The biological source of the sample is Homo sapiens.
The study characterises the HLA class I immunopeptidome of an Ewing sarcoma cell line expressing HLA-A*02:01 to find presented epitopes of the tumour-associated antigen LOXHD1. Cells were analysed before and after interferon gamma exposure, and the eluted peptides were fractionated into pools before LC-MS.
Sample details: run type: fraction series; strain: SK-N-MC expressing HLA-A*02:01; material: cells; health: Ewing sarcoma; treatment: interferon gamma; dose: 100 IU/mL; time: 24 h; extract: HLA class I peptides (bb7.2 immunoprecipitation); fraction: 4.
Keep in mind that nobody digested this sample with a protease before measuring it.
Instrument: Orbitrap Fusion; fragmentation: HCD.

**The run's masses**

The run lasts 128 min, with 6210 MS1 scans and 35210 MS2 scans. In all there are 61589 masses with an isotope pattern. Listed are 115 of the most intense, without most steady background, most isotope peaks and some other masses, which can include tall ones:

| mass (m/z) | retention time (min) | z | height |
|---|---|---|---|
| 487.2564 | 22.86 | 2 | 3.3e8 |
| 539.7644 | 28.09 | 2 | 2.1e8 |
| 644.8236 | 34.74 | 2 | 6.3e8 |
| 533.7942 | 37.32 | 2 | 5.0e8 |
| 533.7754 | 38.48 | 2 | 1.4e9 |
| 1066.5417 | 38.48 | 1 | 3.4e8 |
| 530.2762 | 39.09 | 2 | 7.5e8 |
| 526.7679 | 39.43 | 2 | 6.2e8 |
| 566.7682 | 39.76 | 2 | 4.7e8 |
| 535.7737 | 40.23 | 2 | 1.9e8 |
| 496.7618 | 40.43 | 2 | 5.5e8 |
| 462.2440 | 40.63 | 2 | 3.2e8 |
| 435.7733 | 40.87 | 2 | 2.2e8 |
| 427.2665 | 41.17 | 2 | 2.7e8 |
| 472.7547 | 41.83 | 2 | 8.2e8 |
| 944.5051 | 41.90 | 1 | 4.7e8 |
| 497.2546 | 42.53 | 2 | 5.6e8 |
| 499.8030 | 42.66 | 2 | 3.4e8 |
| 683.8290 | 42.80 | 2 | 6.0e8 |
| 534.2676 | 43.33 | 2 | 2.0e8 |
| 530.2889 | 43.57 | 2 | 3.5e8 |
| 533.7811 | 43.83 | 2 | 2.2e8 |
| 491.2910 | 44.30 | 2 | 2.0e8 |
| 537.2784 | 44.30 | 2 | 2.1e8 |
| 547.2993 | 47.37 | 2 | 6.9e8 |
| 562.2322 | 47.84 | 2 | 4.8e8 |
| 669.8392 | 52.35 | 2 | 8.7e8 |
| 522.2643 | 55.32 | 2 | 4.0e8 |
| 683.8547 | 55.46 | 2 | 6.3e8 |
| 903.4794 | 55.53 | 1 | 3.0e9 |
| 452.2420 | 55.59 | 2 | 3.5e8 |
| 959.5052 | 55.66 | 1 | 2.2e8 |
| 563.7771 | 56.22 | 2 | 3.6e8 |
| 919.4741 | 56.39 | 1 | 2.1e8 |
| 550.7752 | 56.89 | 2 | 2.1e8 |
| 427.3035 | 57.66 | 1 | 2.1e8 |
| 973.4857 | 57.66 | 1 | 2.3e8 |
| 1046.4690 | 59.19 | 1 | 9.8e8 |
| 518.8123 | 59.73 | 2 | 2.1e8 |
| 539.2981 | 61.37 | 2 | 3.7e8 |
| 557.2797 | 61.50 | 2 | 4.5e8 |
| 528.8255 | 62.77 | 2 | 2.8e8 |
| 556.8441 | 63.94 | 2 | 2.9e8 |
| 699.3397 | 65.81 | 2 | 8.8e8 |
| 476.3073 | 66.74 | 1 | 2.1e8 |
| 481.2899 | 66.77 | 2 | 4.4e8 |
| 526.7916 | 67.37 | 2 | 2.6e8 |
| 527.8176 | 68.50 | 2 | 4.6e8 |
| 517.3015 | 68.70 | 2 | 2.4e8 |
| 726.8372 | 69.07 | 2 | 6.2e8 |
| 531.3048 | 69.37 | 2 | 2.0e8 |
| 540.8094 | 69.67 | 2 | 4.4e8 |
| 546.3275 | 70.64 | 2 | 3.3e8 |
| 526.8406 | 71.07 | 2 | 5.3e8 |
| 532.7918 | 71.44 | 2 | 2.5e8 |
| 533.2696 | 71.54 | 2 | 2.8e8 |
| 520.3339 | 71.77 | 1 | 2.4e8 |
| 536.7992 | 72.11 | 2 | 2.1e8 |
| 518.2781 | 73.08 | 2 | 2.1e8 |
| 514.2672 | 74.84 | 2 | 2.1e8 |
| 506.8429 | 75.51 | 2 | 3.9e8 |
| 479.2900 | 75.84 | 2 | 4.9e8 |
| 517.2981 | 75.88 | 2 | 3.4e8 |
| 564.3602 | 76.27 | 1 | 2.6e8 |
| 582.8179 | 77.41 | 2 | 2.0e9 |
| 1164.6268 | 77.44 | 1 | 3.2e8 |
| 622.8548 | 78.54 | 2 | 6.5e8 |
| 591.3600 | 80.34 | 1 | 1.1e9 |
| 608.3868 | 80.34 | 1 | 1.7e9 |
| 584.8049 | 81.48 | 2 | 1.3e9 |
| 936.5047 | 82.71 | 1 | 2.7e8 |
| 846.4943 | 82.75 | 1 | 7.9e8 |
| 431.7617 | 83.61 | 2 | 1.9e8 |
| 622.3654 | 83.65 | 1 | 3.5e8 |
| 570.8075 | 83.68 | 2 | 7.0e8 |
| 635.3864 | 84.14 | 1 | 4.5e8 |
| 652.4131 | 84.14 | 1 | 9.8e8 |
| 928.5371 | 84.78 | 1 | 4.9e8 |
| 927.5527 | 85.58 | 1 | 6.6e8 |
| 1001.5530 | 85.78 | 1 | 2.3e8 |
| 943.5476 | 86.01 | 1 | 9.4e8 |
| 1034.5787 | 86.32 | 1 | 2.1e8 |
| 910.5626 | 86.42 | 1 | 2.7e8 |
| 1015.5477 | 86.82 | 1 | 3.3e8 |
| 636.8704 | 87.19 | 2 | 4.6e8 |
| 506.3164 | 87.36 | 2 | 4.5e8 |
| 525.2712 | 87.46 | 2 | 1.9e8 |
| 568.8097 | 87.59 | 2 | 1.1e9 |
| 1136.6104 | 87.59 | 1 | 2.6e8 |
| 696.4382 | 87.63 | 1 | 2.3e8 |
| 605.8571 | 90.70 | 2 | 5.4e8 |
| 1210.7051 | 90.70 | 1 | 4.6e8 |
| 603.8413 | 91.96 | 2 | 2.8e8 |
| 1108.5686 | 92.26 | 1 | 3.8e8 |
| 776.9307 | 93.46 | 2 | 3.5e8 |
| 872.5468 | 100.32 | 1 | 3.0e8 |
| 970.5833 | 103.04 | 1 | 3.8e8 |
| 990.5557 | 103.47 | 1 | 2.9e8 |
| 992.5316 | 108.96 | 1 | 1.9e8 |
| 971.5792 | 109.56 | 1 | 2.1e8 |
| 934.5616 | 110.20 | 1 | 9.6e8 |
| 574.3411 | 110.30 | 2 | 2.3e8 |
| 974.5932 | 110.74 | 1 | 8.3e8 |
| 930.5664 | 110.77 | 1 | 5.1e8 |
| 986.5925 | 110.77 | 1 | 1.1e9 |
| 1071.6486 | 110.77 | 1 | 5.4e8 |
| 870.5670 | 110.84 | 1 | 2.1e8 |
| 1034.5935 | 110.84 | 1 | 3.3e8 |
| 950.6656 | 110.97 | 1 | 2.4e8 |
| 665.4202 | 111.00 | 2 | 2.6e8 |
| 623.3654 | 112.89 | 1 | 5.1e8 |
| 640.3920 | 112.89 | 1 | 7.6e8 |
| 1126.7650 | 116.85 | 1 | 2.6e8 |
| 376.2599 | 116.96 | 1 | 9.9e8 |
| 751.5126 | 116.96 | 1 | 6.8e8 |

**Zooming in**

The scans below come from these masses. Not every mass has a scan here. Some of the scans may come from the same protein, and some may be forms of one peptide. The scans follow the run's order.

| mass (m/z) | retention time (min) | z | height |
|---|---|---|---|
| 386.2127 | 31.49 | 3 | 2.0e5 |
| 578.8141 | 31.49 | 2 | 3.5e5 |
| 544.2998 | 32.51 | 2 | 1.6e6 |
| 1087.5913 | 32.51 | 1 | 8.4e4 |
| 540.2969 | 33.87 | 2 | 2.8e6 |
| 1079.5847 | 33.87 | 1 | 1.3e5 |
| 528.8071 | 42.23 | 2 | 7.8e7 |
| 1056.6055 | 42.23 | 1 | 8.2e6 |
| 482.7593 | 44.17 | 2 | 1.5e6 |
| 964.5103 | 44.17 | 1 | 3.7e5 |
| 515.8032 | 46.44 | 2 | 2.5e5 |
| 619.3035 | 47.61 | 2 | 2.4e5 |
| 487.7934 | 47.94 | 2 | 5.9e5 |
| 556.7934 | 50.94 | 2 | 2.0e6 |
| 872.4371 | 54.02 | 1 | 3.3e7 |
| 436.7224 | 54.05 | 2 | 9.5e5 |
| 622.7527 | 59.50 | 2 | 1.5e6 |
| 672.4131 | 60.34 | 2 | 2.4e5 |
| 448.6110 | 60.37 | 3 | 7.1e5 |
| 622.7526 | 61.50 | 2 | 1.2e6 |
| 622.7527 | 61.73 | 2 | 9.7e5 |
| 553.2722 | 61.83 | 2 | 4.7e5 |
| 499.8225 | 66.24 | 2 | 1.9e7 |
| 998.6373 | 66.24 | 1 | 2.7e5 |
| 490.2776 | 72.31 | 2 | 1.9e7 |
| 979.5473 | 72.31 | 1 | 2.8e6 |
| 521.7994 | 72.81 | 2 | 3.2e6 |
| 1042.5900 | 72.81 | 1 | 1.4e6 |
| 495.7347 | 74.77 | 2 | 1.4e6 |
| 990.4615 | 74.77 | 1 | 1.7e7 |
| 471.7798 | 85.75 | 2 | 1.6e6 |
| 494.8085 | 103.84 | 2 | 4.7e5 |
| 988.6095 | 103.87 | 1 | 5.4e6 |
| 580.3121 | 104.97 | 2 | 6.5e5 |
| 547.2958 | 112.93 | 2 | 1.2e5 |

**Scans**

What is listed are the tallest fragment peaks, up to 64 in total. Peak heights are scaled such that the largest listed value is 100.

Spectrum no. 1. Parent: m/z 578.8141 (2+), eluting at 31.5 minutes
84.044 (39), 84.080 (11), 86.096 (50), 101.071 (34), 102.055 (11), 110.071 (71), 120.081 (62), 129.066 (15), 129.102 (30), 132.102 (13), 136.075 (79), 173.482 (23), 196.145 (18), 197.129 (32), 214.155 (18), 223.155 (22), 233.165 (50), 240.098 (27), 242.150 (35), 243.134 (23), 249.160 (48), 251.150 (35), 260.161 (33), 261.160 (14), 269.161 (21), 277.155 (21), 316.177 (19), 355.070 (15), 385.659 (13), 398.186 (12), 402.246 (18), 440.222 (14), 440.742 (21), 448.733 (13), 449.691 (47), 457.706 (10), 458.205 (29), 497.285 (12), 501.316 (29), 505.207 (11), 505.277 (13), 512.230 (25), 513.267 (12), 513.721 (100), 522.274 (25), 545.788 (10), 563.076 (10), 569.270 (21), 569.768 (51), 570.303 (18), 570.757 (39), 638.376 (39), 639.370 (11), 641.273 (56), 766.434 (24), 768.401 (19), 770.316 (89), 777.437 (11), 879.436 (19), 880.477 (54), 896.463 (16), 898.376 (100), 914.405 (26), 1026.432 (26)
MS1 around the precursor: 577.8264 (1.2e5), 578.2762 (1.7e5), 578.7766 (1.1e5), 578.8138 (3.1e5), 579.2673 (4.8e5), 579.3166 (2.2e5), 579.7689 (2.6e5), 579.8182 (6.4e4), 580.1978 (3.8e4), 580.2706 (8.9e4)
Ion assignments:
y1 +I: 132.102
y3 +NR: 402.246
y4 +V: 501.316
y5 +H: 638.376
y6 +Q: 766.434
y7 +N: 880.477
y7²⁺: 440.742
y8²⁺ +L: 497.285
b2 +YL: 277.155
b8²⁺: 513.267
a2: 249.160
prec-NH3²⁺: 570.303
imm Q-NH3: 84.044
imm L/I: 86.096
imm Q: 101.071
imm H: 110.071
imm Y: 136.075
Candidates, best first:
#1 YLNQHVNRI 99%
Probably mixed in: HLM[Oxidation]NEEQQL (2+, m/z 579.27): b2 251.150, y2 260.161, b3 398.186, b4 512.230, b5 641.273, b6 770.316, b7 898.376, b8 1026.432

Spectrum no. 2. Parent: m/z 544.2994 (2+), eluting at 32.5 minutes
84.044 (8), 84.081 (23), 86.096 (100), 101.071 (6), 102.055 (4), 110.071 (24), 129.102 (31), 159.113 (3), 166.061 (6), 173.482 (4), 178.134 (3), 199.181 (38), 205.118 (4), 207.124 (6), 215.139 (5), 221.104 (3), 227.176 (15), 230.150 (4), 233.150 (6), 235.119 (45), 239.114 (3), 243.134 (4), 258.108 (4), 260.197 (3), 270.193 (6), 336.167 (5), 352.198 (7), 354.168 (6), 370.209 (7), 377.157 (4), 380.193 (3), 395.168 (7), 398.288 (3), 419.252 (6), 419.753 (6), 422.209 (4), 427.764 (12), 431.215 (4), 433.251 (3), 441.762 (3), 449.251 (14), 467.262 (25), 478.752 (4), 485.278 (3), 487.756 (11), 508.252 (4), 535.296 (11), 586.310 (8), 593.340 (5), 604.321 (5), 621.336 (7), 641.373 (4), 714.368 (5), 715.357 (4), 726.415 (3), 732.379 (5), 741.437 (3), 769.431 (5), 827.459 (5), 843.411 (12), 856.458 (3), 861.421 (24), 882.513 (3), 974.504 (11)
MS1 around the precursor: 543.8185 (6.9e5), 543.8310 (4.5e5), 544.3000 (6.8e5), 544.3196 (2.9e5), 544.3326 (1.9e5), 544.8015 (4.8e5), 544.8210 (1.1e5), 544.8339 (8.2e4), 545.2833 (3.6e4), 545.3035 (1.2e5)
Ion assignments:
y2 +TL: 233.150
y3 +H: 370.209
y4 +P: 467.262
y5 +H: 604.321
y6 +Q: 732.379
y7 +E: 861.421
y7²⁺: 431.215
y8 +L: 974.504
y8²⁺: 487.756
b2 +IL: 227.176
b5 +EQH: 621.336
b8²⁺ +PHT: 478.752
y2-H2O: 215.139
y3-H2O: 352.198
y4-H2O: 449.251
y5-H2O: 586.310
y6-H2O: 714.368
y6-NH3: 715.357
y7-H2O: 843.411
y7-H2O²⁺: 422.209
a2: 199.181
a5: 593.340
prec-H2O²⁺: 535.296
internal HP-CO: 207.124
internal HT-H2O: 221.104
internal HP: 235.119
internal HT: 239.114
internal LE: 243.134
internal EQ: 258.108
internal PHT: 336.167
internal EQH-H2O: 377.157
internal EQH: 395.168
internal LEQH: 508.252
imm E-H2O: 84.044
imm L/I: 86.096
imm Q: 101.071
imm E: 102.055
imm H: 110.071
Candidates, best first:
#1 ILEQHPHTL 99%
Probably mixed in: RLKENQISV (2+, m/z 543.82): y2 205.118, b2 270.193, b3 398.288, b5 641.373, b6 769.431, b7 882.513

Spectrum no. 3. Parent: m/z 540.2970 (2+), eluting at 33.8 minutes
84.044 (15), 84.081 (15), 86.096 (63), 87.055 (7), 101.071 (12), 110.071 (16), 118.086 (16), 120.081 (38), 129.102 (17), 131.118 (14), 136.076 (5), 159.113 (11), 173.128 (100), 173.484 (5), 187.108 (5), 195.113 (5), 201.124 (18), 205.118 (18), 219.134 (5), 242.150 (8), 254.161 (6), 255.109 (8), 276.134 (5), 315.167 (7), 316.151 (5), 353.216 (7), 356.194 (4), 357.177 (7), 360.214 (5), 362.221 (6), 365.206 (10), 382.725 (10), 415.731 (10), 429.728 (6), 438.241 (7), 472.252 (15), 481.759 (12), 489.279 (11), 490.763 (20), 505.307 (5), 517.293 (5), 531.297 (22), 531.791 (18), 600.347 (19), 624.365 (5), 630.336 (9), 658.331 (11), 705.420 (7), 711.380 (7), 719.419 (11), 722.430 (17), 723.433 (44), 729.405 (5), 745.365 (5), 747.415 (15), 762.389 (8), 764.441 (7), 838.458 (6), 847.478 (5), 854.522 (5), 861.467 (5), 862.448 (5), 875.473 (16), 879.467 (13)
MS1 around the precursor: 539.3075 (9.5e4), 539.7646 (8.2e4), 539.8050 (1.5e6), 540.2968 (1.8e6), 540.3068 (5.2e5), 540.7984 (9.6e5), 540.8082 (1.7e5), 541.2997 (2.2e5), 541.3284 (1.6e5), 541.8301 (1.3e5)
Ion assignments:
y1 +V: 118.086
y2 +S: 205.118
y6: 764.441
y6²⁺: 382.725
y7 +D: 879.467
b2 +SL: 201.124
b3 +D: 316.151
b4 +R: 472.252
b5 +K: 600.347
b6 +F: 747.415
b7 +Q: 875.473
b7²⁺: 438.241
b8²⁺ +S: 481.759
y2-H2O: 187.108
y3-H2O: 315.167
y7-NH3: 862.448
b6-H2O: 729.405
b6-H2O²⁺: 365.206
b7-NH3²⁺: 429.728
a2: 173.128
a6: 719.419
a7: 847.478
internal FQ: 276.134
imm Q-NH3: 84.044
imm K-NH3: 84.081
imm L/I: 86.096
imm Q: 101.071
imm F: 120.081
Candidates, best first:
#1 SLDRKFQSV 99%

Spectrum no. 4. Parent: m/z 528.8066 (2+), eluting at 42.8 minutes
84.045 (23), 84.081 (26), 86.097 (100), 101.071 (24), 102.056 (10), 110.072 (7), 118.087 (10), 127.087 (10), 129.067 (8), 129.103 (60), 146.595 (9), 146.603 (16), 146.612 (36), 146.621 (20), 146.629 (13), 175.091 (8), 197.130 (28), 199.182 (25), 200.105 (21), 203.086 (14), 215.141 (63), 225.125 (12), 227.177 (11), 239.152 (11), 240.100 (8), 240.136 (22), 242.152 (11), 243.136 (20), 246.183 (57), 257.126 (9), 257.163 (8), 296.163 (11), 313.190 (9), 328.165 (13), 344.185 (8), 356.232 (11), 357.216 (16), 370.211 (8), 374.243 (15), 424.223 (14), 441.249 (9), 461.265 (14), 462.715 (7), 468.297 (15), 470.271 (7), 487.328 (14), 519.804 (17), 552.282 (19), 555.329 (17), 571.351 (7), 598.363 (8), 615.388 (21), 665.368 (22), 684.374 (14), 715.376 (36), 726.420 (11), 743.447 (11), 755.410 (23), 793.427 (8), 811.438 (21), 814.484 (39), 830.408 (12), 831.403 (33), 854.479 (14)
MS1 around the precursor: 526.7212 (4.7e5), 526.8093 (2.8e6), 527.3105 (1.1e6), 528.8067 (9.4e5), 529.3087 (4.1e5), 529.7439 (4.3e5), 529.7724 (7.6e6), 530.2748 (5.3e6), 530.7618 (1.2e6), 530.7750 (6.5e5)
Ion assignments:
y1 +V: 118.087
y2 +K: 246.183
y3 +Q: 374.243
y4 +I: 487.328
y5 +Q: 615.388
y6 +Q: 743.447
y7 +A: 814.484
b2 +EL: 243.136
b7: 811.438
b8²⁺ +K: 470.271
y3-H2O: 356.232
y3-NH3: 357.216
y5-NH3: 598.363
y6-NH3: 726.420
b2-H2O: 225.125
b3-H2O: 296.163
b4-H2O: 424.223
b5-H2O: 552.282
b6-H2O: 665.368
b7-H2O: 793.427
b8-H2O²⁺: 461.265
a1: 102.056
a2: 215.141
prec-H2O²⁺: 519.804
internal AQ: 200.105
internal QI: 242.152
internal QQ: 257.126
internal QK: 257.163
internal LAQ: 313.190
internal AQQ: 328.165
internal QQI: 370.211
internal LAQQ: 441.249
imm E-H2O: 84.045
imm K-NH3: 84.081
imm L/I: 86.097
imm Q: 101.071
Candidates, best first:
#1 ELAQQIQKV 99%

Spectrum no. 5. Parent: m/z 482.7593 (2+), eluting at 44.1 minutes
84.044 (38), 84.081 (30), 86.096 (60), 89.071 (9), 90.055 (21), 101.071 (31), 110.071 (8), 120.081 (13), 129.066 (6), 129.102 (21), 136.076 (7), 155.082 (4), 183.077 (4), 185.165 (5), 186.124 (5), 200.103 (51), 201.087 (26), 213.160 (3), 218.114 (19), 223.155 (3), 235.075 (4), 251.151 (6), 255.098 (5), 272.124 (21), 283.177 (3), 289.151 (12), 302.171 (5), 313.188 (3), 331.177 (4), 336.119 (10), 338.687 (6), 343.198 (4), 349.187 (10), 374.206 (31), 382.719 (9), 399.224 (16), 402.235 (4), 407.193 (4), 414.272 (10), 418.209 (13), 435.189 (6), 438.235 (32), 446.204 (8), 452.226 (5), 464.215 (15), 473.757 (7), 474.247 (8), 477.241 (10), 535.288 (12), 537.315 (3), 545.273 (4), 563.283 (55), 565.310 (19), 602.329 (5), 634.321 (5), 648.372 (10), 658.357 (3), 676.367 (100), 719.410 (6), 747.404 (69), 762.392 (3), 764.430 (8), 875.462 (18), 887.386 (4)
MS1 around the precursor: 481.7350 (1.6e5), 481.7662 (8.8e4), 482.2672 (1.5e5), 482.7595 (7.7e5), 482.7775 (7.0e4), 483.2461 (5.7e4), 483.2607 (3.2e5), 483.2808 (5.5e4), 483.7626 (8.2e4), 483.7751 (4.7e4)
Ion assignments:
y1 +A: 90.055
y2 +Q: 218.114
y3 +A: 289.151
y4 +I: 402.235
b2 +KG: 186.124
b3 +Y: 349.187
b4 +D: 464.215
b5 +V: 563.283
b6 +I: 676.367
b6²⁺: 338.687
b7 +A: 747.404
b7²⁺: 374.206
b8 +Q: 875.462
b8²⁺: 438.235
y2-H2O: 200.103
y2-NH3: 201.087
y3-NH3: 272.124
b3-H2O: 331.177
b4-H2O: 446.204
b5-H2O: 545.273
b6-H2O: 658.357
a5: 535.288
a6: 648.372
a7: 719.410
prec-H2O²⁺: 473.757
prec-NH3²⁺: 474.247
internal VI-CO: 185.165
internal VI: 213.160
internal IAQ: 313.188
internal GYD: 336.119
internal GYDV: 435.189
imm Q-NH3: 84.044
imm K-NH3: 84.081
imm L/I: 86.096
imm Q: 101.071
imm Y: 136.076
Candidates, best first:
#1 KGYDVIAQA 99%
Probably mixed in: HLSNIPPSV (2+, m/z 482.27): b2 251.151, y3 302.171, y4 399.224, b4 452.226, b5 565.310

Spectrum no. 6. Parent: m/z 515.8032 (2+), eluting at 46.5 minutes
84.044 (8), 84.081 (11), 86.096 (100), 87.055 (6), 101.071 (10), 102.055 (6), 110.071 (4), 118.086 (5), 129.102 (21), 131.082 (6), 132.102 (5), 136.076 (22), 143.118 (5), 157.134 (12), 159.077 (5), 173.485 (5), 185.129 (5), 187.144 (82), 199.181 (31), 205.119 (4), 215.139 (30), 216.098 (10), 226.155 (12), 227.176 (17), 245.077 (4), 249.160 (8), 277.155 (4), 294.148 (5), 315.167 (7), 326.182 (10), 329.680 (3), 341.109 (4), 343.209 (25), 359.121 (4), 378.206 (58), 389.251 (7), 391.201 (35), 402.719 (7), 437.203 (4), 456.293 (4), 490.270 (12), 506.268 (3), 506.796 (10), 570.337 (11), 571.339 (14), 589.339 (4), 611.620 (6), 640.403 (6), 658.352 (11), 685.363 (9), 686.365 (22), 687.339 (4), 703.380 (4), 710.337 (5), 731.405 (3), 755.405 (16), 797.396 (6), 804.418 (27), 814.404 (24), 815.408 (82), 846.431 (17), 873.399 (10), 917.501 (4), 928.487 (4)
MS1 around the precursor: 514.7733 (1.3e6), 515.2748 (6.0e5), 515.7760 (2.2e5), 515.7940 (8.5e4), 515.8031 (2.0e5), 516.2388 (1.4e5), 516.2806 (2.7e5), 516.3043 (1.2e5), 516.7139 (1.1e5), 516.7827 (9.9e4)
Ion assignments:
y2 +KM[Oxidation]: 294.148
y3 +P: 391.201
y4 +V: 490.270
y5 +V: 589.339
y6 +N: 703.380
y7²⁺ +T: 402.719
b2 +IL: 227.176
b6: 640.403
y1-CH4SO: 102.055
a2: 199.181
prec-H2O²⁺: 506.796
internal TNV: 315.167
imm K-NH3: 84.081
imm L/I: 86.096
imm N: 87.055
Candidates, best first:
#1 ILTNVVPKM[Oxidation] 99%
Probably mixed in: TLEDNIPRA (2+, m/z 514.77): b2 215.139, y3 343.209, y4 456.293, y5 570.337, y6 685.363, y7 814.404

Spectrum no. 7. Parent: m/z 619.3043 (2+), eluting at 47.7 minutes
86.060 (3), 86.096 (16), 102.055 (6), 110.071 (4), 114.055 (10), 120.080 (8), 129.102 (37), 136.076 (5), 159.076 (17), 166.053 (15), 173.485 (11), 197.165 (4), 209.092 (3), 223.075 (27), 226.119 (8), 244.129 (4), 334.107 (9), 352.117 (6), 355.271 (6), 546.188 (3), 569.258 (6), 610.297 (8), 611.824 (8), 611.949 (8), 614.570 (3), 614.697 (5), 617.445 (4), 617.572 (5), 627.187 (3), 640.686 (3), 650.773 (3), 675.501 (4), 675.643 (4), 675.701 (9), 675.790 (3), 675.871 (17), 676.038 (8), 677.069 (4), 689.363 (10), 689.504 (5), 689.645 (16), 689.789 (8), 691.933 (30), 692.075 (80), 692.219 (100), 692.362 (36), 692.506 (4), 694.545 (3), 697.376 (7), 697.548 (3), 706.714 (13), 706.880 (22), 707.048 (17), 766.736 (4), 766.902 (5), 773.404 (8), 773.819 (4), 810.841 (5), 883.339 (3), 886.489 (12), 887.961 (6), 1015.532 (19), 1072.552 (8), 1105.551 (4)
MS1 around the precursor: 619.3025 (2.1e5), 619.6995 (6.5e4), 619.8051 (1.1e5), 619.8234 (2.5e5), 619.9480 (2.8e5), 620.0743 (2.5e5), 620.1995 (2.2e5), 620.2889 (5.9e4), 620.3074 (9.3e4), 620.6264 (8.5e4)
Ion assignments:
y1 +M[Oxidation]: 166.053
y2 +G: 223.075
y3 +E: 352.117
y8: 883.339
b3 +KLL: 355.271
b7: 773.404
b8 +I: 886.489
b9 +E: 1015.532
b10 +G: 1072.552
y2-CH4SO: 159.076
y3-H2O: 334.107
prec-H2O²⁺: 610.297
imm L/I: 86.096
imm E: 102.055
Candidates, best first:
#1 KLLSSEDIEGM[Oxidation] 99%

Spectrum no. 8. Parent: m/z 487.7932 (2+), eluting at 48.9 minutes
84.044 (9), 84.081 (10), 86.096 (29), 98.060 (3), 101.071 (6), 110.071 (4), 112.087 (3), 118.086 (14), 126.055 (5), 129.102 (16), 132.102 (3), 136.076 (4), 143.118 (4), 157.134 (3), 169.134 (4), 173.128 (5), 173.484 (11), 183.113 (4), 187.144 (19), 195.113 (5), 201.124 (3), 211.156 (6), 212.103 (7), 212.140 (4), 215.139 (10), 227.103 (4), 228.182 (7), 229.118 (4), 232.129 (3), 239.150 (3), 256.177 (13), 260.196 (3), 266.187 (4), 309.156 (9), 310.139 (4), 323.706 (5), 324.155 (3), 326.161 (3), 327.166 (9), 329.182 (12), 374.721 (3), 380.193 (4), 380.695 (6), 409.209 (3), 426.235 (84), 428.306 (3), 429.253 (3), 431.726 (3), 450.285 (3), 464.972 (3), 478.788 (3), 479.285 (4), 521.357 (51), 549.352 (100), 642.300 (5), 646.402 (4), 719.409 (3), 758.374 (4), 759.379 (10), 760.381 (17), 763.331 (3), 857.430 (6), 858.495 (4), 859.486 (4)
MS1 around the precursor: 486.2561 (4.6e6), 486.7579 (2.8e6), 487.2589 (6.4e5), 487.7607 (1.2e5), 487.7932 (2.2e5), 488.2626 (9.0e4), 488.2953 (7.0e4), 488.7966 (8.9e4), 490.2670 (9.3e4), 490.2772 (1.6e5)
Ion assignments:
y1 +V: 118.086
y2 +N: 232.129
y3 +P: 329.182
y4 +P: 426.235
y7 +PPV: 719.409
b2 +RV: 256.177
b4 +PP: 450.285
b5 +V: 549.352
b6 +P: 646.402
b6²⁺: 323.706
b8²⁺ +PN: 429.253
y4-NH3: 409.209
b2-NH3: 239.150
a2: 228.182
a5: 521.357
prec-H2O²⁺: 478.788
internal PP: 195.113
internal PN: 212.103
internal PPN: 309.156
imm R-NH3: 112.087
Candidates, best first:
#1 RVPPVPPNV 99%

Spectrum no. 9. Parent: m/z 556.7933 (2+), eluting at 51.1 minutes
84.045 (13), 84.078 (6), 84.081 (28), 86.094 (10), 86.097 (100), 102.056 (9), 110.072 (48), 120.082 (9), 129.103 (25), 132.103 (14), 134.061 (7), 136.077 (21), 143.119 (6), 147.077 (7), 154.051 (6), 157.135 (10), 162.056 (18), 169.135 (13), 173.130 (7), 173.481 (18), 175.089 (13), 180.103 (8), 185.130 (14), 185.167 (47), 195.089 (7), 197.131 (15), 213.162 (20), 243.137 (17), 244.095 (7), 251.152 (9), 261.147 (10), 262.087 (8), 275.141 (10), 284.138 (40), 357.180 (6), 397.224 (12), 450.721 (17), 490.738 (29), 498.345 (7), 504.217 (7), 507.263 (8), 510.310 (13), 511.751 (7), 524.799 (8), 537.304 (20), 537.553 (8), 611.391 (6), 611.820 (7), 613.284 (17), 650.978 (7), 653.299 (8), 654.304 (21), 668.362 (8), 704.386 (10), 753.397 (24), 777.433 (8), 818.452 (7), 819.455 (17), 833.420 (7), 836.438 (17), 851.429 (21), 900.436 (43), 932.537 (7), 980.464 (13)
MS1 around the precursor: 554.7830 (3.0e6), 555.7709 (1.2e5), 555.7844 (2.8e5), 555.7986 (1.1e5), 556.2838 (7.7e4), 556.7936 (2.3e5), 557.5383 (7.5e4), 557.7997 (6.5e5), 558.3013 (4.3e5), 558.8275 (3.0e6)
Ion assignments:
y2 +GA: 147.077
y3 +H: 284.138
y4 +L: 397.224
y5 +I: 510.310
y7 +NE: 753.397
y8 +M[Oxidation]: 900.436
y8²⁺: 450.721
y9²⁺ +L: 507.263
b2 +VL: 213.162
y8-CH4SO: 836.438
a2: 185.167
prec-CH4SO²⁺: 524.799
internal NEI: 357.180
internal LM[Oxidation]NE: 504.217
imm E-H2O: 84.045
imm L/I: 86.097
imm E: 102.056
imm H: 110.072
Candidates, best first:
#1 VLM[Oxidation]NEILHGA 99%

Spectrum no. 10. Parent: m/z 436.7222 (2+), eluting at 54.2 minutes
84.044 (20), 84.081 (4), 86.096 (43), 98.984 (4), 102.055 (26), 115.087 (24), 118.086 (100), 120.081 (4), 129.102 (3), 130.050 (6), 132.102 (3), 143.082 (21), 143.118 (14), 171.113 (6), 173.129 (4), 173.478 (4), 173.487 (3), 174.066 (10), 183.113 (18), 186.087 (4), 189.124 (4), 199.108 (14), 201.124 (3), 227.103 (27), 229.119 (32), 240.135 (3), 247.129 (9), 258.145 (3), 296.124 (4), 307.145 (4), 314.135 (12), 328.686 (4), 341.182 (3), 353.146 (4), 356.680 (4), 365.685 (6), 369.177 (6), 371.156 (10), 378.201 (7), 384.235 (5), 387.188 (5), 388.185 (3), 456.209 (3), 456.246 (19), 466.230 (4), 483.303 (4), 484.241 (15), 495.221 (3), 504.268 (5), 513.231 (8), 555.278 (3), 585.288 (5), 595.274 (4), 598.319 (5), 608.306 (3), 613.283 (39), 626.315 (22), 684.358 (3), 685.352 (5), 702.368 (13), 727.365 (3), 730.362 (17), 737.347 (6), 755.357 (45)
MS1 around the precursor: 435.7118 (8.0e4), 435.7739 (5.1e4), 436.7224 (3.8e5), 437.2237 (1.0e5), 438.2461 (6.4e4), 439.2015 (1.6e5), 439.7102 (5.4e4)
Ion assignments:
y1 +V: 118.086
y2 +E: 247.129
y5 +SGL: 504.268
y7 +PE: 730.362
b2 +AA: 143.082
b3 +P: 240.135
b4 +E: 369.177
b5 +S: 456.209
b6 +G: 513.231
b7 +L: 626.315
b8 +E: 755.357
y2-H2O: 229.119
b6-H2O: 495.221
b7-H2O: 608.306
b8-H2O: 737.347
a2: 115.087
a4: 341.182
a7: 598.319
a8: 727.365
internal GL-CO: 143.118
internal GL: 171.113
internal PE-CO: 199.108
internal PE: 227.103
internal SGL: 258.145
internal PES-H2O: 296.124
internal PES: 314.135
internal PESG: 371.156
internal ESGL: 387.188
internal PESGL: 484.241
internal PESGLE: 613.283
imm E-H2O: 84.044
imm L/I: 86.096
imm E: 102.055
Candidates, best first:
#1 AAPESGLEV 99%

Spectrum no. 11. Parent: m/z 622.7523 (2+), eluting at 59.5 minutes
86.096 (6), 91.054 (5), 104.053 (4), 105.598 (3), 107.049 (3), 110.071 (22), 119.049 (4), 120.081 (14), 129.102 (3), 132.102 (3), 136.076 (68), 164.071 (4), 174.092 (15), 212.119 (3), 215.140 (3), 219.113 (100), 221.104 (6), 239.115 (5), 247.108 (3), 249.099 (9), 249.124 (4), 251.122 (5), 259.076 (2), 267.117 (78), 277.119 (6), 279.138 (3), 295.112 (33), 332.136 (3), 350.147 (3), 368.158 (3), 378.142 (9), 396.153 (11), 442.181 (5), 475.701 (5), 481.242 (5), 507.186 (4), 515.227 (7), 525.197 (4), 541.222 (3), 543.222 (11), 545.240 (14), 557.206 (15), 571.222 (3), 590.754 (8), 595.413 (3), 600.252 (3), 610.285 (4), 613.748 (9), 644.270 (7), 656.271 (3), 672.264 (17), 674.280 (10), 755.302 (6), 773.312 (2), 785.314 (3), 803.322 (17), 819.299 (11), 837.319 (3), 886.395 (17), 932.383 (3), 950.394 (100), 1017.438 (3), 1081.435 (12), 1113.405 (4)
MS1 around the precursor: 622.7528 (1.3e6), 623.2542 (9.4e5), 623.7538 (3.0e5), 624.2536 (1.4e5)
Ion assignments:
y1 +I: 132.102
y2 +M[Oxidation]: 279.138
y4 +HE: 545.240
y5 +E: 674.280
y6 +E: 803.322
y7 +F: 950.394
y7²⁺: 475.701
y8 +M: 1081.435
y8²⁺: 541.222
b2 +YM: 295.112
b3 +F: 442.181
b4 +E: 571.222
b6 +EH: 837.319
b8 +EM[Oxidation]: 1113.405
b8²⁺: 557.206
y2-CH4SO: 215.140
y4-CH4SO: 481.242
y5-CH4SO: 610.285
y5-H2O: 656.271
y6-H2O: 785.314
y7-CH4SO: 886.395
y7-H2O: 932.383
y8-CH4SO: 1017.438
a2: 267.117
prec-CH4SO²⁺: 590.754
prec-H2O²⁺: 613.748
internal FE-CO: 249.124
internal FE: 277.119
internal EEH-H2O: 378.142
internal EEH: 396.153
internal EEHE: 525.197
internal FEEH: 543.222
imm L/I: 86.096
imm M: 104.053
imm H: 110.071
imm F: 120.081
imm Y: 136.076
Candidates, best first:
#1 YMFEEHEM[Oxidation]I 99%

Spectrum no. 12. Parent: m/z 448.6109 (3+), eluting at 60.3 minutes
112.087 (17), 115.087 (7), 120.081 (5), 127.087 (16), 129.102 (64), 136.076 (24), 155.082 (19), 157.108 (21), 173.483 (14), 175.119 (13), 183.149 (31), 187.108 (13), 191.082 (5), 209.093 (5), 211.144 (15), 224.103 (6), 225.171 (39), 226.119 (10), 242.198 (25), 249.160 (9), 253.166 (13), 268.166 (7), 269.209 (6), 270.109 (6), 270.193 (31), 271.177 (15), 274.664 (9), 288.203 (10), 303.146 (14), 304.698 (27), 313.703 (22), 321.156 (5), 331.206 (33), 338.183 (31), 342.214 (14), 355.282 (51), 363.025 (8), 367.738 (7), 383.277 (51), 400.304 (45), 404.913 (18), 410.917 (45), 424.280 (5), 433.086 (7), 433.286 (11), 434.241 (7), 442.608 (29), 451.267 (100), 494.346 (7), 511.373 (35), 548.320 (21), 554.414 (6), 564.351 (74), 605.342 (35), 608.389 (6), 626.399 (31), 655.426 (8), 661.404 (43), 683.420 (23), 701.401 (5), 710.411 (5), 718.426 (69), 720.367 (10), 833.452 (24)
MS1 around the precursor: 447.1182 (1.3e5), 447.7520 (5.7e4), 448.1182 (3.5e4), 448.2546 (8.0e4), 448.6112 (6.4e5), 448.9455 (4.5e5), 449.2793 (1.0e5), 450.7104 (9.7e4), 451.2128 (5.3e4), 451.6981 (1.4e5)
Ion assignments:
y2 +RL: 288.203
y3 +Y: 451.267
y4 +L: 564.351
y5 +P: 661.404
y5²⁺: 331.206
y6 +G: 718.426
y7 +D: 833.452
b2 +RL: 270.193
b3 +L: 383.277
b4 +K: 511.373
b5 +D: 626.399
b5²⁺: 313.703
b6 +G: 683.420
b6²⁺: 342.214
y2-NH3: 271.177
y3-NH3: 434.241
y6-NH3: 701.401
b2-NH3: 253.166
b2-NH3²⁺: 127.087
b4-NH3: 494.346
b5-H2O: 608.389
b5-H2O²⁺: 304.698
a2: 242.198
a3: 355.282
a6: 655.426
prec-H2O³⁺: 442.608
internal GP: 155.082
internal PL-CO: 183.149
internal PL: 211.144
internal GPL: 268.166
internal DGP: 270.109
imm R-NH3: 112.087
imm Y: 136.076
Candidates, best first:
#1 RLLKDGPLYRL 99%

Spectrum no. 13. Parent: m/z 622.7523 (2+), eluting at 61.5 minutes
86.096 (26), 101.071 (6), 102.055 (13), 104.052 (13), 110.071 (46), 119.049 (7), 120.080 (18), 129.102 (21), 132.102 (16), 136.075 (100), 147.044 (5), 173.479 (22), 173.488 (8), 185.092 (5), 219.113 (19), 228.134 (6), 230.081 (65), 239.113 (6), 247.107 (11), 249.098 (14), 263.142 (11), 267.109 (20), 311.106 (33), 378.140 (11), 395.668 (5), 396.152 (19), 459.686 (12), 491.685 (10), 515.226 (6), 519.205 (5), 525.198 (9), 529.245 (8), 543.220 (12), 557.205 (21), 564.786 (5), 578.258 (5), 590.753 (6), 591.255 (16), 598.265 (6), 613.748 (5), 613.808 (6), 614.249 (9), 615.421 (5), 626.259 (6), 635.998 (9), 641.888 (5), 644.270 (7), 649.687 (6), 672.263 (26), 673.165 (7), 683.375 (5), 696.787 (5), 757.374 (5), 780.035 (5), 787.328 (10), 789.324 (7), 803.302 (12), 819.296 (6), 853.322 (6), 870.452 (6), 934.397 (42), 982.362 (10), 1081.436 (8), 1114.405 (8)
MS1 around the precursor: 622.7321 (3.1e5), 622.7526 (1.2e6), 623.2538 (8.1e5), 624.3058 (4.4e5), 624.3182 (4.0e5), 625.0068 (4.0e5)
The same precursor as scan 11, but 2 min later. A modification may sit on another residue here, which would move the fragments between the two sites. Recurring here: that scan's b8²⁺, y1 and y8.
Ion assignments:
y1 +I: 132.102
y2 +M: 263.142
y4 +HE: 529.245
y6 +EE: 787.328
y7 +F: 934.397
y8 +M[Oxidation]: 1081.436
b2 +YM[Oxidation]: 311.106
b6: 853.322
b7 +E: 982.362
b7²⁺: 491.685
b8²⁺ +M: 557.205
b2-CH4SO: 247.107
b6-CH4SO: 789.324
prec-CH4SO²⁺: 590.753
prec-H2O²⁺: 613.748
internal EH-CO: 239.113
internal EH-H2O: 249.098
internal EH: 267.109
internal EEH-H2O: 378.140
internal EEH: 396.152
internal EEHE: 525.198
internal FEEH: 543.220
imm L/I: 86.096
imm E: 102.055
imm M: 104.052
imm H: 110.071
imm F: 120.080
imm Y: 136.075
Candidates, best first:
#1 YM[Oxidation]FEEHEMI 99%

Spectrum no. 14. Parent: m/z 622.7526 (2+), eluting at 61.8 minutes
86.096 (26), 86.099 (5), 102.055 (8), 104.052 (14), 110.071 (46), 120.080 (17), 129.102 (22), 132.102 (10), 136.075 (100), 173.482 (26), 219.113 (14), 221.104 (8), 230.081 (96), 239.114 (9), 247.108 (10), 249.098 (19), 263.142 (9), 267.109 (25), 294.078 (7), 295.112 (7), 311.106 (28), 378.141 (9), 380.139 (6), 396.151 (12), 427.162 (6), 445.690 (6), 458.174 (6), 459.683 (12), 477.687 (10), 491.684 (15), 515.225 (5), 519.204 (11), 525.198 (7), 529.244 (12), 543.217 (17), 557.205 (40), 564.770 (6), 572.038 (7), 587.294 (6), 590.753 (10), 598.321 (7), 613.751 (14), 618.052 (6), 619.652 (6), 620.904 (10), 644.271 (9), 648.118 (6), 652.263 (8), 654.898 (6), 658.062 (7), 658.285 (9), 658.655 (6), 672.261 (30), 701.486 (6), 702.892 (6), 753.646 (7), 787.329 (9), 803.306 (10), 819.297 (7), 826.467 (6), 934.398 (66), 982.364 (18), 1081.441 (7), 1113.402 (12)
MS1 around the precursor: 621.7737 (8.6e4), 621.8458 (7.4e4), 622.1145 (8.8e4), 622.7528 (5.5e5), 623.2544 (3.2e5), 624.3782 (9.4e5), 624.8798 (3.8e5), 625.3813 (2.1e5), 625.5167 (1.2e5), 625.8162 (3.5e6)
Same precursor as scan 11, but 2 min later. A modification may sit on another residue here, which would move the fragments between the two sites. Recurring here: that scan's b8, b8²⁺, y1 and y8.
Ion assignments:
y1 +I: 132.102
y2 +M: 263.142
y4 +HE: 529.244
y5 +E: 658.285
y6 +E: 787.329
y7 +F: 934.398
y8 +M[Oxidation]: 1081.441
b2 +YM[Oxidation]: 311.106
b3 +F: 458.174
b6²⁺ +EEH: 427.162
b7 +E: 982.364
b7²⁺: 491.684
b8 +M: 1113.402
b8²⁺: 557.205
b2-CH4SO: 247.108
b5-CH4SO: 652.263
prec-CH4SO²⁺: 590.753
prec-H2O²⁺: 613.751
internal EH-CO: 239.114
internal EH-H2O: 249.098
internal EH: 267.109
internal M[Oxidation]F: 295.112
internal EEH-H2O: 378.141
internal EEH: 396.151
internal EEHE: 525.198
internal FEEH: 543.217
imm L/I: 86.096
imm E: 102.055
imm M: 104.052
imm H: 110.071
imm F: 120.080
imm Y: 136.075
Candidates, best first:
#1 YM[Oxidation]FEEHEMI 99%

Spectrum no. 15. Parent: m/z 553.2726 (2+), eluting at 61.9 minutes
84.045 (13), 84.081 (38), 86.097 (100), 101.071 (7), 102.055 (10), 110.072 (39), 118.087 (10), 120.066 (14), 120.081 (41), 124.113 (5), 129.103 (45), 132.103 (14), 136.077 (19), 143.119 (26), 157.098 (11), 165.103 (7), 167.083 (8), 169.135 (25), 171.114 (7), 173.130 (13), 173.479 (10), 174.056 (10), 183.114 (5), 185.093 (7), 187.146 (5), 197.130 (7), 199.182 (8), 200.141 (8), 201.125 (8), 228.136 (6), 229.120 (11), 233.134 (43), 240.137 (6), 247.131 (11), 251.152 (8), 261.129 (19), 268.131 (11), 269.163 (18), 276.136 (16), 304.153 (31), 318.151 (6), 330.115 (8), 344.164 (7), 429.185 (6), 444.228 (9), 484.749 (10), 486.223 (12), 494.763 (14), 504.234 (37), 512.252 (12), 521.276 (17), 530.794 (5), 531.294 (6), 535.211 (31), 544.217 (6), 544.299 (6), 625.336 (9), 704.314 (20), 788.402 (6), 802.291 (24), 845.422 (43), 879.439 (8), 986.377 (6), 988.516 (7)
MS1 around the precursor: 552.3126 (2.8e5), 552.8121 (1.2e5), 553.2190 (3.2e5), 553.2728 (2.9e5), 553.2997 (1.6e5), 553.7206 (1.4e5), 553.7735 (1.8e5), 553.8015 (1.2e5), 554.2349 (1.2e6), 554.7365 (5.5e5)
Ion assignments:
y1 +L: 132.103
y2 +H: 269.163
y4 +NE: 512.252
y5 +L: 625.336
y6 +Y: 788.402
y7 +G: 845.422
b2 +M[Oxidation]L: 261.129
b3 +G: 318.151
y2-H2O: 251.152
b2-CH4SO: 197.130
a2: 233.134
prec-CH4SO²⁺: 521.276
imm E-H2O: 84.045
imm L/I: 86.097
imm E: 102.055
imm H: 110.072
imm Y: 136.077
Candidates, best first:
#1 M[Oxidation]LGYLNEHL 99%

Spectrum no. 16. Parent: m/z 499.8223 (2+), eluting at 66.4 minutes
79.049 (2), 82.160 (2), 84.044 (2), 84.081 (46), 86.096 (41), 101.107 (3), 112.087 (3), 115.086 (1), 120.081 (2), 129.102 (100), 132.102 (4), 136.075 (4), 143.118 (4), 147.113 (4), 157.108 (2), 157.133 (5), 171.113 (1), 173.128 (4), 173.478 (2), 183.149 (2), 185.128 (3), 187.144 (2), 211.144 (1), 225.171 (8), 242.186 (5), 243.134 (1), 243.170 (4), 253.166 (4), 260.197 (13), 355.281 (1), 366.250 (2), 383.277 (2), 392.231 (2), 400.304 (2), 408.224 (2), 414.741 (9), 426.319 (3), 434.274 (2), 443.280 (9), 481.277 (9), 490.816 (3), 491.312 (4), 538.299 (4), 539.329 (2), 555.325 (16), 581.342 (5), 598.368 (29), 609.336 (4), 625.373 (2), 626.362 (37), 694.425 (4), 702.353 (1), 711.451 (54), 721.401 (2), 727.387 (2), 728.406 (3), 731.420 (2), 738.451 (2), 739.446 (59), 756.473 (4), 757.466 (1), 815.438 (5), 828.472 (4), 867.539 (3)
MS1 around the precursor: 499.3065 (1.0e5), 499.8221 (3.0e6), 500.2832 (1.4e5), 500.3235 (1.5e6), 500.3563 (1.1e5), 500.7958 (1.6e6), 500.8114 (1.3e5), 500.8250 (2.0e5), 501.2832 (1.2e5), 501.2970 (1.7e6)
Ion assignments:
y1 +L: 132.102
y2 +K: 260.197
b3 +RLL: 383.277
b5 +DG: 555.325
b6 +A: 626.362
b7 +L: 739.446
b8 +K: 867.539
b8²⁺: 434.274
y2-H2O: 242.186
y2-NH3: 243.170
b2-NH3: 253.166
b3-NH3: 366.250
b4-NH3: 481.277
b5-NH3: 538.299
b6-NH3: 609.336
a3: 355.281
a6: 598.368
a7: 711.451
prec-H2O²⁺: 490.816
prec-NH3²⁺: 491.312
internal AL-CO: 157.133
internal AL: 185.128
imm K-NH3: 84.081
imm L/I: 86.096
imm K: 101.107
imm R-NH3: 112.087
Candidates, best first:
#1 RLLDGALKL 99%

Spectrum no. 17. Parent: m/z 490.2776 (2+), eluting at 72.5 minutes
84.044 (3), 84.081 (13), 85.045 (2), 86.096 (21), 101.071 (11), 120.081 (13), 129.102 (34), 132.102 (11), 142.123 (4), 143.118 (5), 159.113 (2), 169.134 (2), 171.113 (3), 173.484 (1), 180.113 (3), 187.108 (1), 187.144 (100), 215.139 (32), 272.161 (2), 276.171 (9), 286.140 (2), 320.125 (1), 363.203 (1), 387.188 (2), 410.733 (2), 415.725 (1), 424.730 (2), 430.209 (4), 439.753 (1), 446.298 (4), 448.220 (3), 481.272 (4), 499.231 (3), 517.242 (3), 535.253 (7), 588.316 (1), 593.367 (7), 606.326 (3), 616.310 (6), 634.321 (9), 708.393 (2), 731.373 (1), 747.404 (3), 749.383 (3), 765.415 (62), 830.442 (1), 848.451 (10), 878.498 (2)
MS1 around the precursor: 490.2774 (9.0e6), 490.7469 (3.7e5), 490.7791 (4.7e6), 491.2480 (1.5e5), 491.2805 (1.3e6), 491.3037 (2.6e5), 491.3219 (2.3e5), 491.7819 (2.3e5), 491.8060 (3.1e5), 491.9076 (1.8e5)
Ion assignments:
y1 +L: 132.102
y4 +KSV: 446.298
y5 +F: 593.367
y6 +D: 708.393
y7 +G: 765.415
y8 +L: 878.498
y8²⁺: 439.753
b2 +TL: 215.139
b3 +G: 272.161
b4 +D: 387.188
b7 +FKS: 749.383
b8 +V: 848.451
b8²⁺: 424.730
y7-H2O: 747.404
b7-H2O: 731.373
b8-H2O: 830.442
b8-H2O²⁺: 415.725
a2: 187.144
prec-H2O²⁺: 481.272
internal LG-CO: 143.118
internal SV-CO: 159.113
internal LG: 171.113
internal SV: 187.108
internal FK: 276.171
internal LGD: 286.140
internal GDF: 320.125
internal FKS: 363.203
internal GDFK: 448.220
imm K-NH3: 84.081
imm L/I: 86.096
imm F: 120.081
Candidates, best first:
#1 TLGDFKSVL 99%

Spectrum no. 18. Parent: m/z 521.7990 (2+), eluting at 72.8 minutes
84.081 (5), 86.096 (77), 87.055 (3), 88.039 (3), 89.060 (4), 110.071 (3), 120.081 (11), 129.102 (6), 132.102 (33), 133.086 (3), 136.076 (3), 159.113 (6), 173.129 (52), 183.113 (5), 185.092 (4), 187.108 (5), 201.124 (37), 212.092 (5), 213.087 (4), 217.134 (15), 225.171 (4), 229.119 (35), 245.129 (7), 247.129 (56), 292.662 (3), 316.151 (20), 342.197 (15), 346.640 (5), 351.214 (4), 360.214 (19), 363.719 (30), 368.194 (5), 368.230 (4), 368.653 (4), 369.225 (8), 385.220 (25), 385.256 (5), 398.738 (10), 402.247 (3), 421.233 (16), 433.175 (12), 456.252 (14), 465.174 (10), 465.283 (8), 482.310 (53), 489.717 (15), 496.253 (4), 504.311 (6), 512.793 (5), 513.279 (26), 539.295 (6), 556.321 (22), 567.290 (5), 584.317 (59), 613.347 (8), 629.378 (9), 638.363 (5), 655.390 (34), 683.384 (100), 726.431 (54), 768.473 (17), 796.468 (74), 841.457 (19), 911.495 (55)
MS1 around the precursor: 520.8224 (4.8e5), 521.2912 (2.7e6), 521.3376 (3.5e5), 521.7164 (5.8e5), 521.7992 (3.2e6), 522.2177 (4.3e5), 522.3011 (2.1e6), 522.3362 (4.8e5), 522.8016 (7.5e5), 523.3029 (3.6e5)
Ion assignments:
y1 +L: 132.102
y2 +D: 247.129
y3 +L: 360.214
b3 +RLD: 385.220
b4 +Q: 513.279
b5 +A: 584.317
b5²⁺: 292.662
b6 +V: 683.384
b6²⁺: 342.197
b7 +L: 796.468
b7²⁺: 398.738
b8 +D: 911.495
b8²⁺: 456.252
y2-H2O: 229.119
b3-NH3: 368.194
b4-NH3: 496.253
b5-NH3: 567.290
a5: 556.321
a6: 655.390
a7: 768.473
prec-H2O²⁺: 512.793
imm L/I: 86.096
imm D: 88.039
Candidates, best first:
#1 RLDQAVLDL 99%
Probably mixed in: SLDPFPPRI (2+, m/z 521.29): b2 201.124, b3 316.151, y3 385.256, y4 482.310, y5 629.378, y6 726.431, y7 841.457

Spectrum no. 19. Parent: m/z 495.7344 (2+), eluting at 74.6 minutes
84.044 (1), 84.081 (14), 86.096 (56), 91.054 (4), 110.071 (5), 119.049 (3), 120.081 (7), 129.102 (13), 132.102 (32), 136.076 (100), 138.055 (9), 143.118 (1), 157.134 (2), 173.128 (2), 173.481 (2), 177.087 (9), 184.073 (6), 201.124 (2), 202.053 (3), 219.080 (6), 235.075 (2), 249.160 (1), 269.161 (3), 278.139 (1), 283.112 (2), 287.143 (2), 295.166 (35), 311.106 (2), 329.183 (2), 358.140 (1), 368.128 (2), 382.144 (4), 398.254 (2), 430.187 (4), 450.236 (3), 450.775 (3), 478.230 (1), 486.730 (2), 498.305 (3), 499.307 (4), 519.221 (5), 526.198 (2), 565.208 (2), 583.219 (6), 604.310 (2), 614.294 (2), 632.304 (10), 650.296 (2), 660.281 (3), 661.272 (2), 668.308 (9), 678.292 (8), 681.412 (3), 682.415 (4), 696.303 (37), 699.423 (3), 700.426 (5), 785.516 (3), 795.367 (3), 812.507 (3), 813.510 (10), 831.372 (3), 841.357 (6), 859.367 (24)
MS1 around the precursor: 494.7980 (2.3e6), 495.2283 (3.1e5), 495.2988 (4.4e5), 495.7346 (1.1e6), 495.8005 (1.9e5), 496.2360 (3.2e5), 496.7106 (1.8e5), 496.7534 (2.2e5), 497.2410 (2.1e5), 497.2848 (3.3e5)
Ion assignments:
y1 +L: 132.102
y2 +Y: 295.166
b2 +AM[Oxidation]: 219.080
b3 +Y: 382.144
b5 +GS: 526.198
b6 +G: 583.219
b7 +I: 696.303
b8 +Y: 859.367
b6-CH4SO: 519.221
b6-H2O: 565.208
b7-CH4SO: 632.304
b7-H2O: 678.292
b8-CH4SO: 795.367
b8-H2O: 841.357
a7: 668.308
a8: 831.372
prec-H2O²⁺: 486.730
internal M[Oxidation]Y-CO: 283.112
internal M[Oxidation]Y: 311.106
internal M[Oxidation]YG: 368.128
imm L/I: 86.096
imm Y: 136.076
Candidates, best first:
#1 AM[Oxidation]YGSGIYL 99%

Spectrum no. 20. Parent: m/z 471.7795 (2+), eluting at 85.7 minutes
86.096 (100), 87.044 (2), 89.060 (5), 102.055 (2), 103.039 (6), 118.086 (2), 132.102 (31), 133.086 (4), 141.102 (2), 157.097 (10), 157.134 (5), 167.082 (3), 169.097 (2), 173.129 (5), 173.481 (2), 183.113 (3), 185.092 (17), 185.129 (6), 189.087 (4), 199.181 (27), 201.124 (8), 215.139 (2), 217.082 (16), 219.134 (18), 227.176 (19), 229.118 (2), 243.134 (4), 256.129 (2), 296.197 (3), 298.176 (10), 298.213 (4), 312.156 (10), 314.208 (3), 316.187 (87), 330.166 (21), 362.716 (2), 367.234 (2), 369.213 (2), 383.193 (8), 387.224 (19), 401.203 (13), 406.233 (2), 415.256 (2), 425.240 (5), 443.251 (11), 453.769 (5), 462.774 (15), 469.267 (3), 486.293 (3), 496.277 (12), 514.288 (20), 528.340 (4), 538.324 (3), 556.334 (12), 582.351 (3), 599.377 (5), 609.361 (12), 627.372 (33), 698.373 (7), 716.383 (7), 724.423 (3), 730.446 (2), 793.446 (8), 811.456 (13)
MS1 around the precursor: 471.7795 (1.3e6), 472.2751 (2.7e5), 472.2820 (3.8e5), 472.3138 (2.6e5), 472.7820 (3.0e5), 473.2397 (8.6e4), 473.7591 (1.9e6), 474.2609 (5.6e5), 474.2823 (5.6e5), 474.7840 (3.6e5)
Ion assignments:
y1 +L: 132.102
y2 +S: 219.134
y3 +P: 316.187
y4 +A: 387.224
y7 +SEL: 716.383
b2 +IL: 227.176
b3 +S: 314.208
b4 +E: 443.251
b5 +L: 556.334
b6 +A: 627.372
b7 +P: 724.423
b8 +S: 811.456
y2-H2O: 201.124
y3-H2O: 298.176
y4-H2O: 369.213
y7-H2O: 698.373
b3-H2O: 296.197
b4-H2O: 425.240
b5-H2O: 538.324
b6-H2O: 609.361
b8-H2O: 793.446
a2: 199.181
a4: 415.256
a5: 528.340
a6: 599.377
prec-H2O²⁺: 462.774
internal AP-CO: 141.102
internal PS-CO: 157.097
internal LA-CO: 157.134
internal PS-H2O: 167.082
internal AP: 169.097
internal PS: 185.092
internal LA: 185.129
internal SE-CO: 189.087
internal EL-CO: 215.139
internal SE: 217.082
internal EL: 243.134
internal APS: 256.129
internal LSE-H2O: 312.156
internal LSE: 330.166
internal SELA: 401.203
imm L/I: 86.096
imm E: 102.055
Candidates, best first:
#1 ILSELAPSL 99%

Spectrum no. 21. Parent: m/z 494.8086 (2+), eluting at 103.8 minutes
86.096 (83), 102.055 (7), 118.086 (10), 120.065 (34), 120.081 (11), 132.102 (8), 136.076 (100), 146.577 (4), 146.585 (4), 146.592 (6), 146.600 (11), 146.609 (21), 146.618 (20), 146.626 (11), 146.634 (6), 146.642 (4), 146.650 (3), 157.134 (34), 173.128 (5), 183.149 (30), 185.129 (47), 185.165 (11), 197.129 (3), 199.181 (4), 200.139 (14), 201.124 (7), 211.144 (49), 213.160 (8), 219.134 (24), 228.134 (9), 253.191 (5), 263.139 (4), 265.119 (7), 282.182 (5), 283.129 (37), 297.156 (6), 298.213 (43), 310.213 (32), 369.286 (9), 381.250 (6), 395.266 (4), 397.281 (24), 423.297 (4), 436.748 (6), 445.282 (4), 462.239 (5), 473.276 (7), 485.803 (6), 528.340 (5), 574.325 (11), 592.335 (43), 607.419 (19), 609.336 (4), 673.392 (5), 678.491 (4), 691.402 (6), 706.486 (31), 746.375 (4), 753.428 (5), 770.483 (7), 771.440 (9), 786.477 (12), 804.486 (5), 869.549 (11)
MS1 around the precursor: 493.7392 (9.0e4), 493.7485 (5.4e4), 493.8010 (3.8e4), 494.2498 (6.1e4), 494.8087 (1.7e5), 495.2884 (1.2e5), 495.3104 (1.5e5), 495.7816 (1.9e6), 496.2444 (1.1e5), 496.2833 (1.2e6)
Ion assignments:
y1 +T: 120.065
y2 +Y: 283.129
y5 +PLV: 592.335
y6 +V: 691.402
y7 +L: 804.486
b2 +AL: 185.129
b3 +L: 298.213
b4 +V: 397.281
b6 +PL: 607.419
b7 +V: 706.486
b8 +Y: 869.549
y1-H2O: 102.055
y2-H2O: 265.119
y5-H2O: 574.325
y6-H2O: 673.392
y7-H2O: 786.477
a2: 157.134
a4: 369.286
a7: 678.491
prec-H2O²⁺: 485.803
internal PL-CO: 183.149
internal LV-CO: 185.165
internal VP: 197.129
internal PL: 211.144
internal LV: 213.160
internal VY: 263.139
internal LVP: 310.213
internal LLVP: 423.297
internal PLVY: 473.276
imm L/I: 86.096
imm Y: 136.076
Candidates, best first:
#1 ALLVPLVYT 99%

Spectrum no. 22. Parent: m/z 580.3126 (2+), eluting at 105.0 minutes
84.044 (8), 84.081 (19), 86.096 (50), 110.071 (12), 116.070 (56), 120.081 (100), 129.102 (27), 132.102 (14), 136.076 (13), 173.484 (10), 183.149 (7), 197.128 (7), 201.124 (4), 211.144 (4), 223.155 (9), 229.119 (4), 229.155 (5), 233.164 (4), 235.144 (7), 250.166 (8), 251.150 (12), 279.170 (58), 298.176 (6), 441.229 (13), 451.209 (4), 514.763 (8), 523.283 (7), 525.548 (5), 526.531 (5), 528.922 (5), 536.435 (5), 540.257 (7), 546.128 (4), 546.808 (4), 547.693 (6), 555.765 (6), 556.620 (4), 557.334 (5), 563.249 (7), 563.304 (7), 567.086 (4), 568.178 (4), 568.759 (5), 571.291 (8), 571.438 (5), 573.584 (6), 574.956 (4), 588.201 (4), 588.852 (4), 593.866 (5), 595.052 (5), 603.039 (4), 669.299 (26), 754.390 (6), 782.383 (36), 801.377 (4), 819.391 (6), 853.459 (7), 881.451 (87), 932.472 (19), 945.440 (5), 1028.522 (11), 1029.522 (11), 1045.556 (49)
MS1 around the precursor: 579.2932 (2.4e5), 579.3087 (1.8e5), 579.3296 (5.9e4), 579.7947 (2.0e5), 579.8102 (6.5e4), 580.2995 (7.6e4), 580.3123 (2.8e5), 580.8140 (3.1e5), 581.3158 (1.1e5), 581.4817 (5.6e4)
Ion assignments: none made
Candidates, best first: unassigned

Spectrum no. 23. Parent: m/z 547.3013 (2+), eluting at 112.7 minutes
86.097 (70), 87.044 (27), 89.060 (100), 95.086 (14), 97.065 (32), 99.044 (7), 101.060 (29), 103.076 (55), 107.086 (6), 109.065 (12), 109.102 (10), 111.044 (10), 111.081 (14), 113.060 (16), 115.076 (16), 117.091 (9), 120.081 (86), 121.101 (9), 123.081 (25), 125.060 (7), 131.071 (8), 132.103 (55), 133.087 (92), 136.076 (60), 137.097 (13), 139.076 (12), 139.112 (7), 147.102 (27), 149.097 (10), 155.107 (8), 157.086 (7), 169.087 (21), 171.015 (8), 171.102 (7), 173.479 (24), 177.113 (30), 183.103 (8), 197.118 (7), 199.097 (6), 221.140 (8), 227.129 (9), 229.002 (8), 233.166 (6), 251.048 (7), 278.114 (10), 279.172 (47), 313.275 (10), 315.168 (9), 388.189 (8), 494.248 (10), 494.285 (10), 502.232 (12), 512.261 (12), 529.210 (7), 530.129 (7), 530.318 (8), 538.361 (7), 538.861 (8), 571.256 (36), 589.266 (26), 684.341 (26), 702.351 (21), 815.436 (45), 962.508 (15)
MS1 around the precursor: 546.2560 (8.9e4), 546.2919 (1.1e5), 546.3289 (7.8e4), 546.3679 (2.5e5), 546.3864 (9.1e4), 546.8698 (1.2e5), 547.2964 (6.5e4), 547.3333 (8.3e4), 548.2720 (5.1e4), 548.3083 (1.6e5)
Ion assignments:
y1 +L: 132.103
y2 +F: 279.172
b3 +[Gln->pyro-Glu]-QLY: 388.189
b4 +N: 502.232
b5 +S: 589.266
b6 +L: 702.351
b7 +I: 815.436
b8 +F: 962.508
b5-H2O: 571.256
b6-H2O: 684.341
internal NSL: 315.168
imm L/I: 86.097
imm F: 120.081
imm Y: 136.076
Candidates, best first:
#1 [Gln->pyro-Glu]-QLYNSLIFL 99%

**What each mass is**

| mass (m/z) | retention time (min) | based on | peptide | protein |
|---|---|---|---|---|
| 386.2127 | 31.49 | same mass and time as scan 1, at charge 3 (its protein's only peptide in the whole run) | YLNQHVNRI | NUSAP1 (rests on one peptide) |
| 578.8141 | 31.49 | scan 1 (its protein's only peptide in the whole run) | YLNQHVNRI | NUSAP1 (rests on one peptide) |
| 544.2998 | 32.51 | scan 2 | ILEQHPHTL | SPINDOC |
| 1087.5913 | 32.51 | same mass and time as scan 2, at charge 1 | ILEQHPHTL | SPINDOC |
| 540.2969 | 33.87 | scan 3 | SLDRKFQSV | RPRD2 |
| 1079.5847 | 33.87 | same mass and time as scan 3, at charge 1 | SLDRKFQSV | RPRD2 |
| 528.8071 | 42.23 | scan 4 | ELAQQIQKV | EIF4A1 (or a close relative) |
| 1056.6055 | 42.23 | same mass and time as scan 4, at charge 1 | ELAQQIQKV | EIF4A1 (or a close relative) |
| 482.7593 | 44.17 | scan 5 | KGYDVIAQA | EIF4A1 (or a close relative) |
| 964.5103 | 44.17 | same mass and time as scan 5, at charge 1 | KGYDVIAQA | EIF4A1 (or a close relative) |
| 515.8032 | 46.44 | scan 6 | ILTNVVPKM[Oxidation] | PTER |
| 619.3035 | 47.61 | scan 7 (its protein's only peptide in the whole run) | KLLSSEDIEGM[Oxidation] | METAP1 (rests on one peptide) |
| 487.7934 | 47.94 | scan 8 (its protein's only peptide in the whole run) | RVPPVPPNV | MTF2 (rests on one peptide) |
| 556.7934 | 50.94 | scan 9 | VLM[Oxidation]NEILHGA | PTER |
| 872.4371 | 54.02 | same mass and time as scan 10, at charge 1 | AAPESGLEV | DVL2 |
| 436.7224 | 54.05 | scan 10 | AAPESGLEV | DVL2 |
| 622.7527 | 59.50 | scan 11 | YMFEEHEM[Oxidation]I | UNC45A |
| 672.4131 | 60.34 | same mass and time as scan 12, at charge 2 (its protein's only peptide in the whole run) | RLLKDGPLYRL | KAT6A (rests on one peptide) |
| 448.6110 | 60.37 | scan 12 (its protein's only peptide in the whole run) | RLLKDGPLYRL | KAT6A (rests on one peptide) |
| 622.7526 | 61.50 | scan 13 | YM[Oxidation]FEEHEMI | UNC45A |
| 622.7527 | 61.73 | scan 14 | YM[Oxidation]FEEHEMI | UNC45A |
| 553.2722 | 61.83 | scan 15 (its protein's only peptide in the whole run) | M[Oxidation]LGYLNEHL | SKIC3 (rests on one peptide) |
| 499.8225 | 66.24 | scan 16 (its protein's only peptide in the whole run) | RLLDGALKL | CLASP2 (rests on one peptide) |
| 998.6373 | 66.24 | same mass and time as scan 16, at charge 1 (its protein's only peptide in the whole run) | RLLDGALKL | CLASP2 (rests on one peptide) |
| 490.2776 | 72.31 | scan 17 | TLGDFKSVL | DVL2 |
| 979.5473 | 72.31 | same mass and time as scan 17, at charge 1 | TLGDFKSVL | DVL2 |
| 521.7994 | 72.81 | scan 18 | RLDQAVLDL | UNC45A |
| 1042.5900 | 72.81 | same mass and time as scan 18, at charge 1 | RLDQAVLDL | UNC45A |
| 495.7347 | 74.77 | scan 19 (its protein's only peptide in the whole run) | AM[Oxidation]YGSGIYL | PARP8 (rests on one peptide) |
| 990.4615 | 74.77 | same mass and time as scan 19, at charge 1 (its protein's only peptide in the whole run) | AM[Oxidation]YGSGIYL | PARP8 (rests on one peptide) |
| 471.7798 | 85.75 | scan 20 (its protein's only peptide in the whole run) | ILSELAPSL | COMMD2 (rests on one peptide) |
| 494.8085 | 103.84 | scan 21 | ALLVPLVYT | CYC1 |
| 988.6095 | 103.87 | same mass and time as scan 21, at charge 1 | ALLVPLVYT | CYC1 |
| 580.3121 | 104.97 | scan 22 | not assigned | - |
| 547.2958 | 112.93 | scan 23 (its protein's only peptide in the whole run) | [Gln->pyro-Glu]-QLYNSLIFL | RNFT2 (rests on one peptide) |

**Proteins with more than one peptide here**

- Scans 4 and 5: 2 peptides of Eukaryotic initiation factor 4A-I (EIF4A1, P60842). These scans cover residues 68-76 and 111-119 of its 406 residues. Each could also come from a close relative.
- Scans 6 and 9: 2 peptides of N-acetyltaurine hydrolase (PTER, Q96BW5). These scans cover residues 148-157 and 316-324 of its 349 residues.
- Scans 10 and 17: 2 peptides of Segment polarity protein dishevelled homolog DVL-2 (DVL2, O14641). These scans cover residues 39-47 and 431-439 of its 736 residues.
- Scans 11, 13, 14 and 18: 2 peptides of Protein unc-45 homolog A (UNC45A, Q9H3U1). These scans cover residues 107-115 and 783-791 of its 944 residues.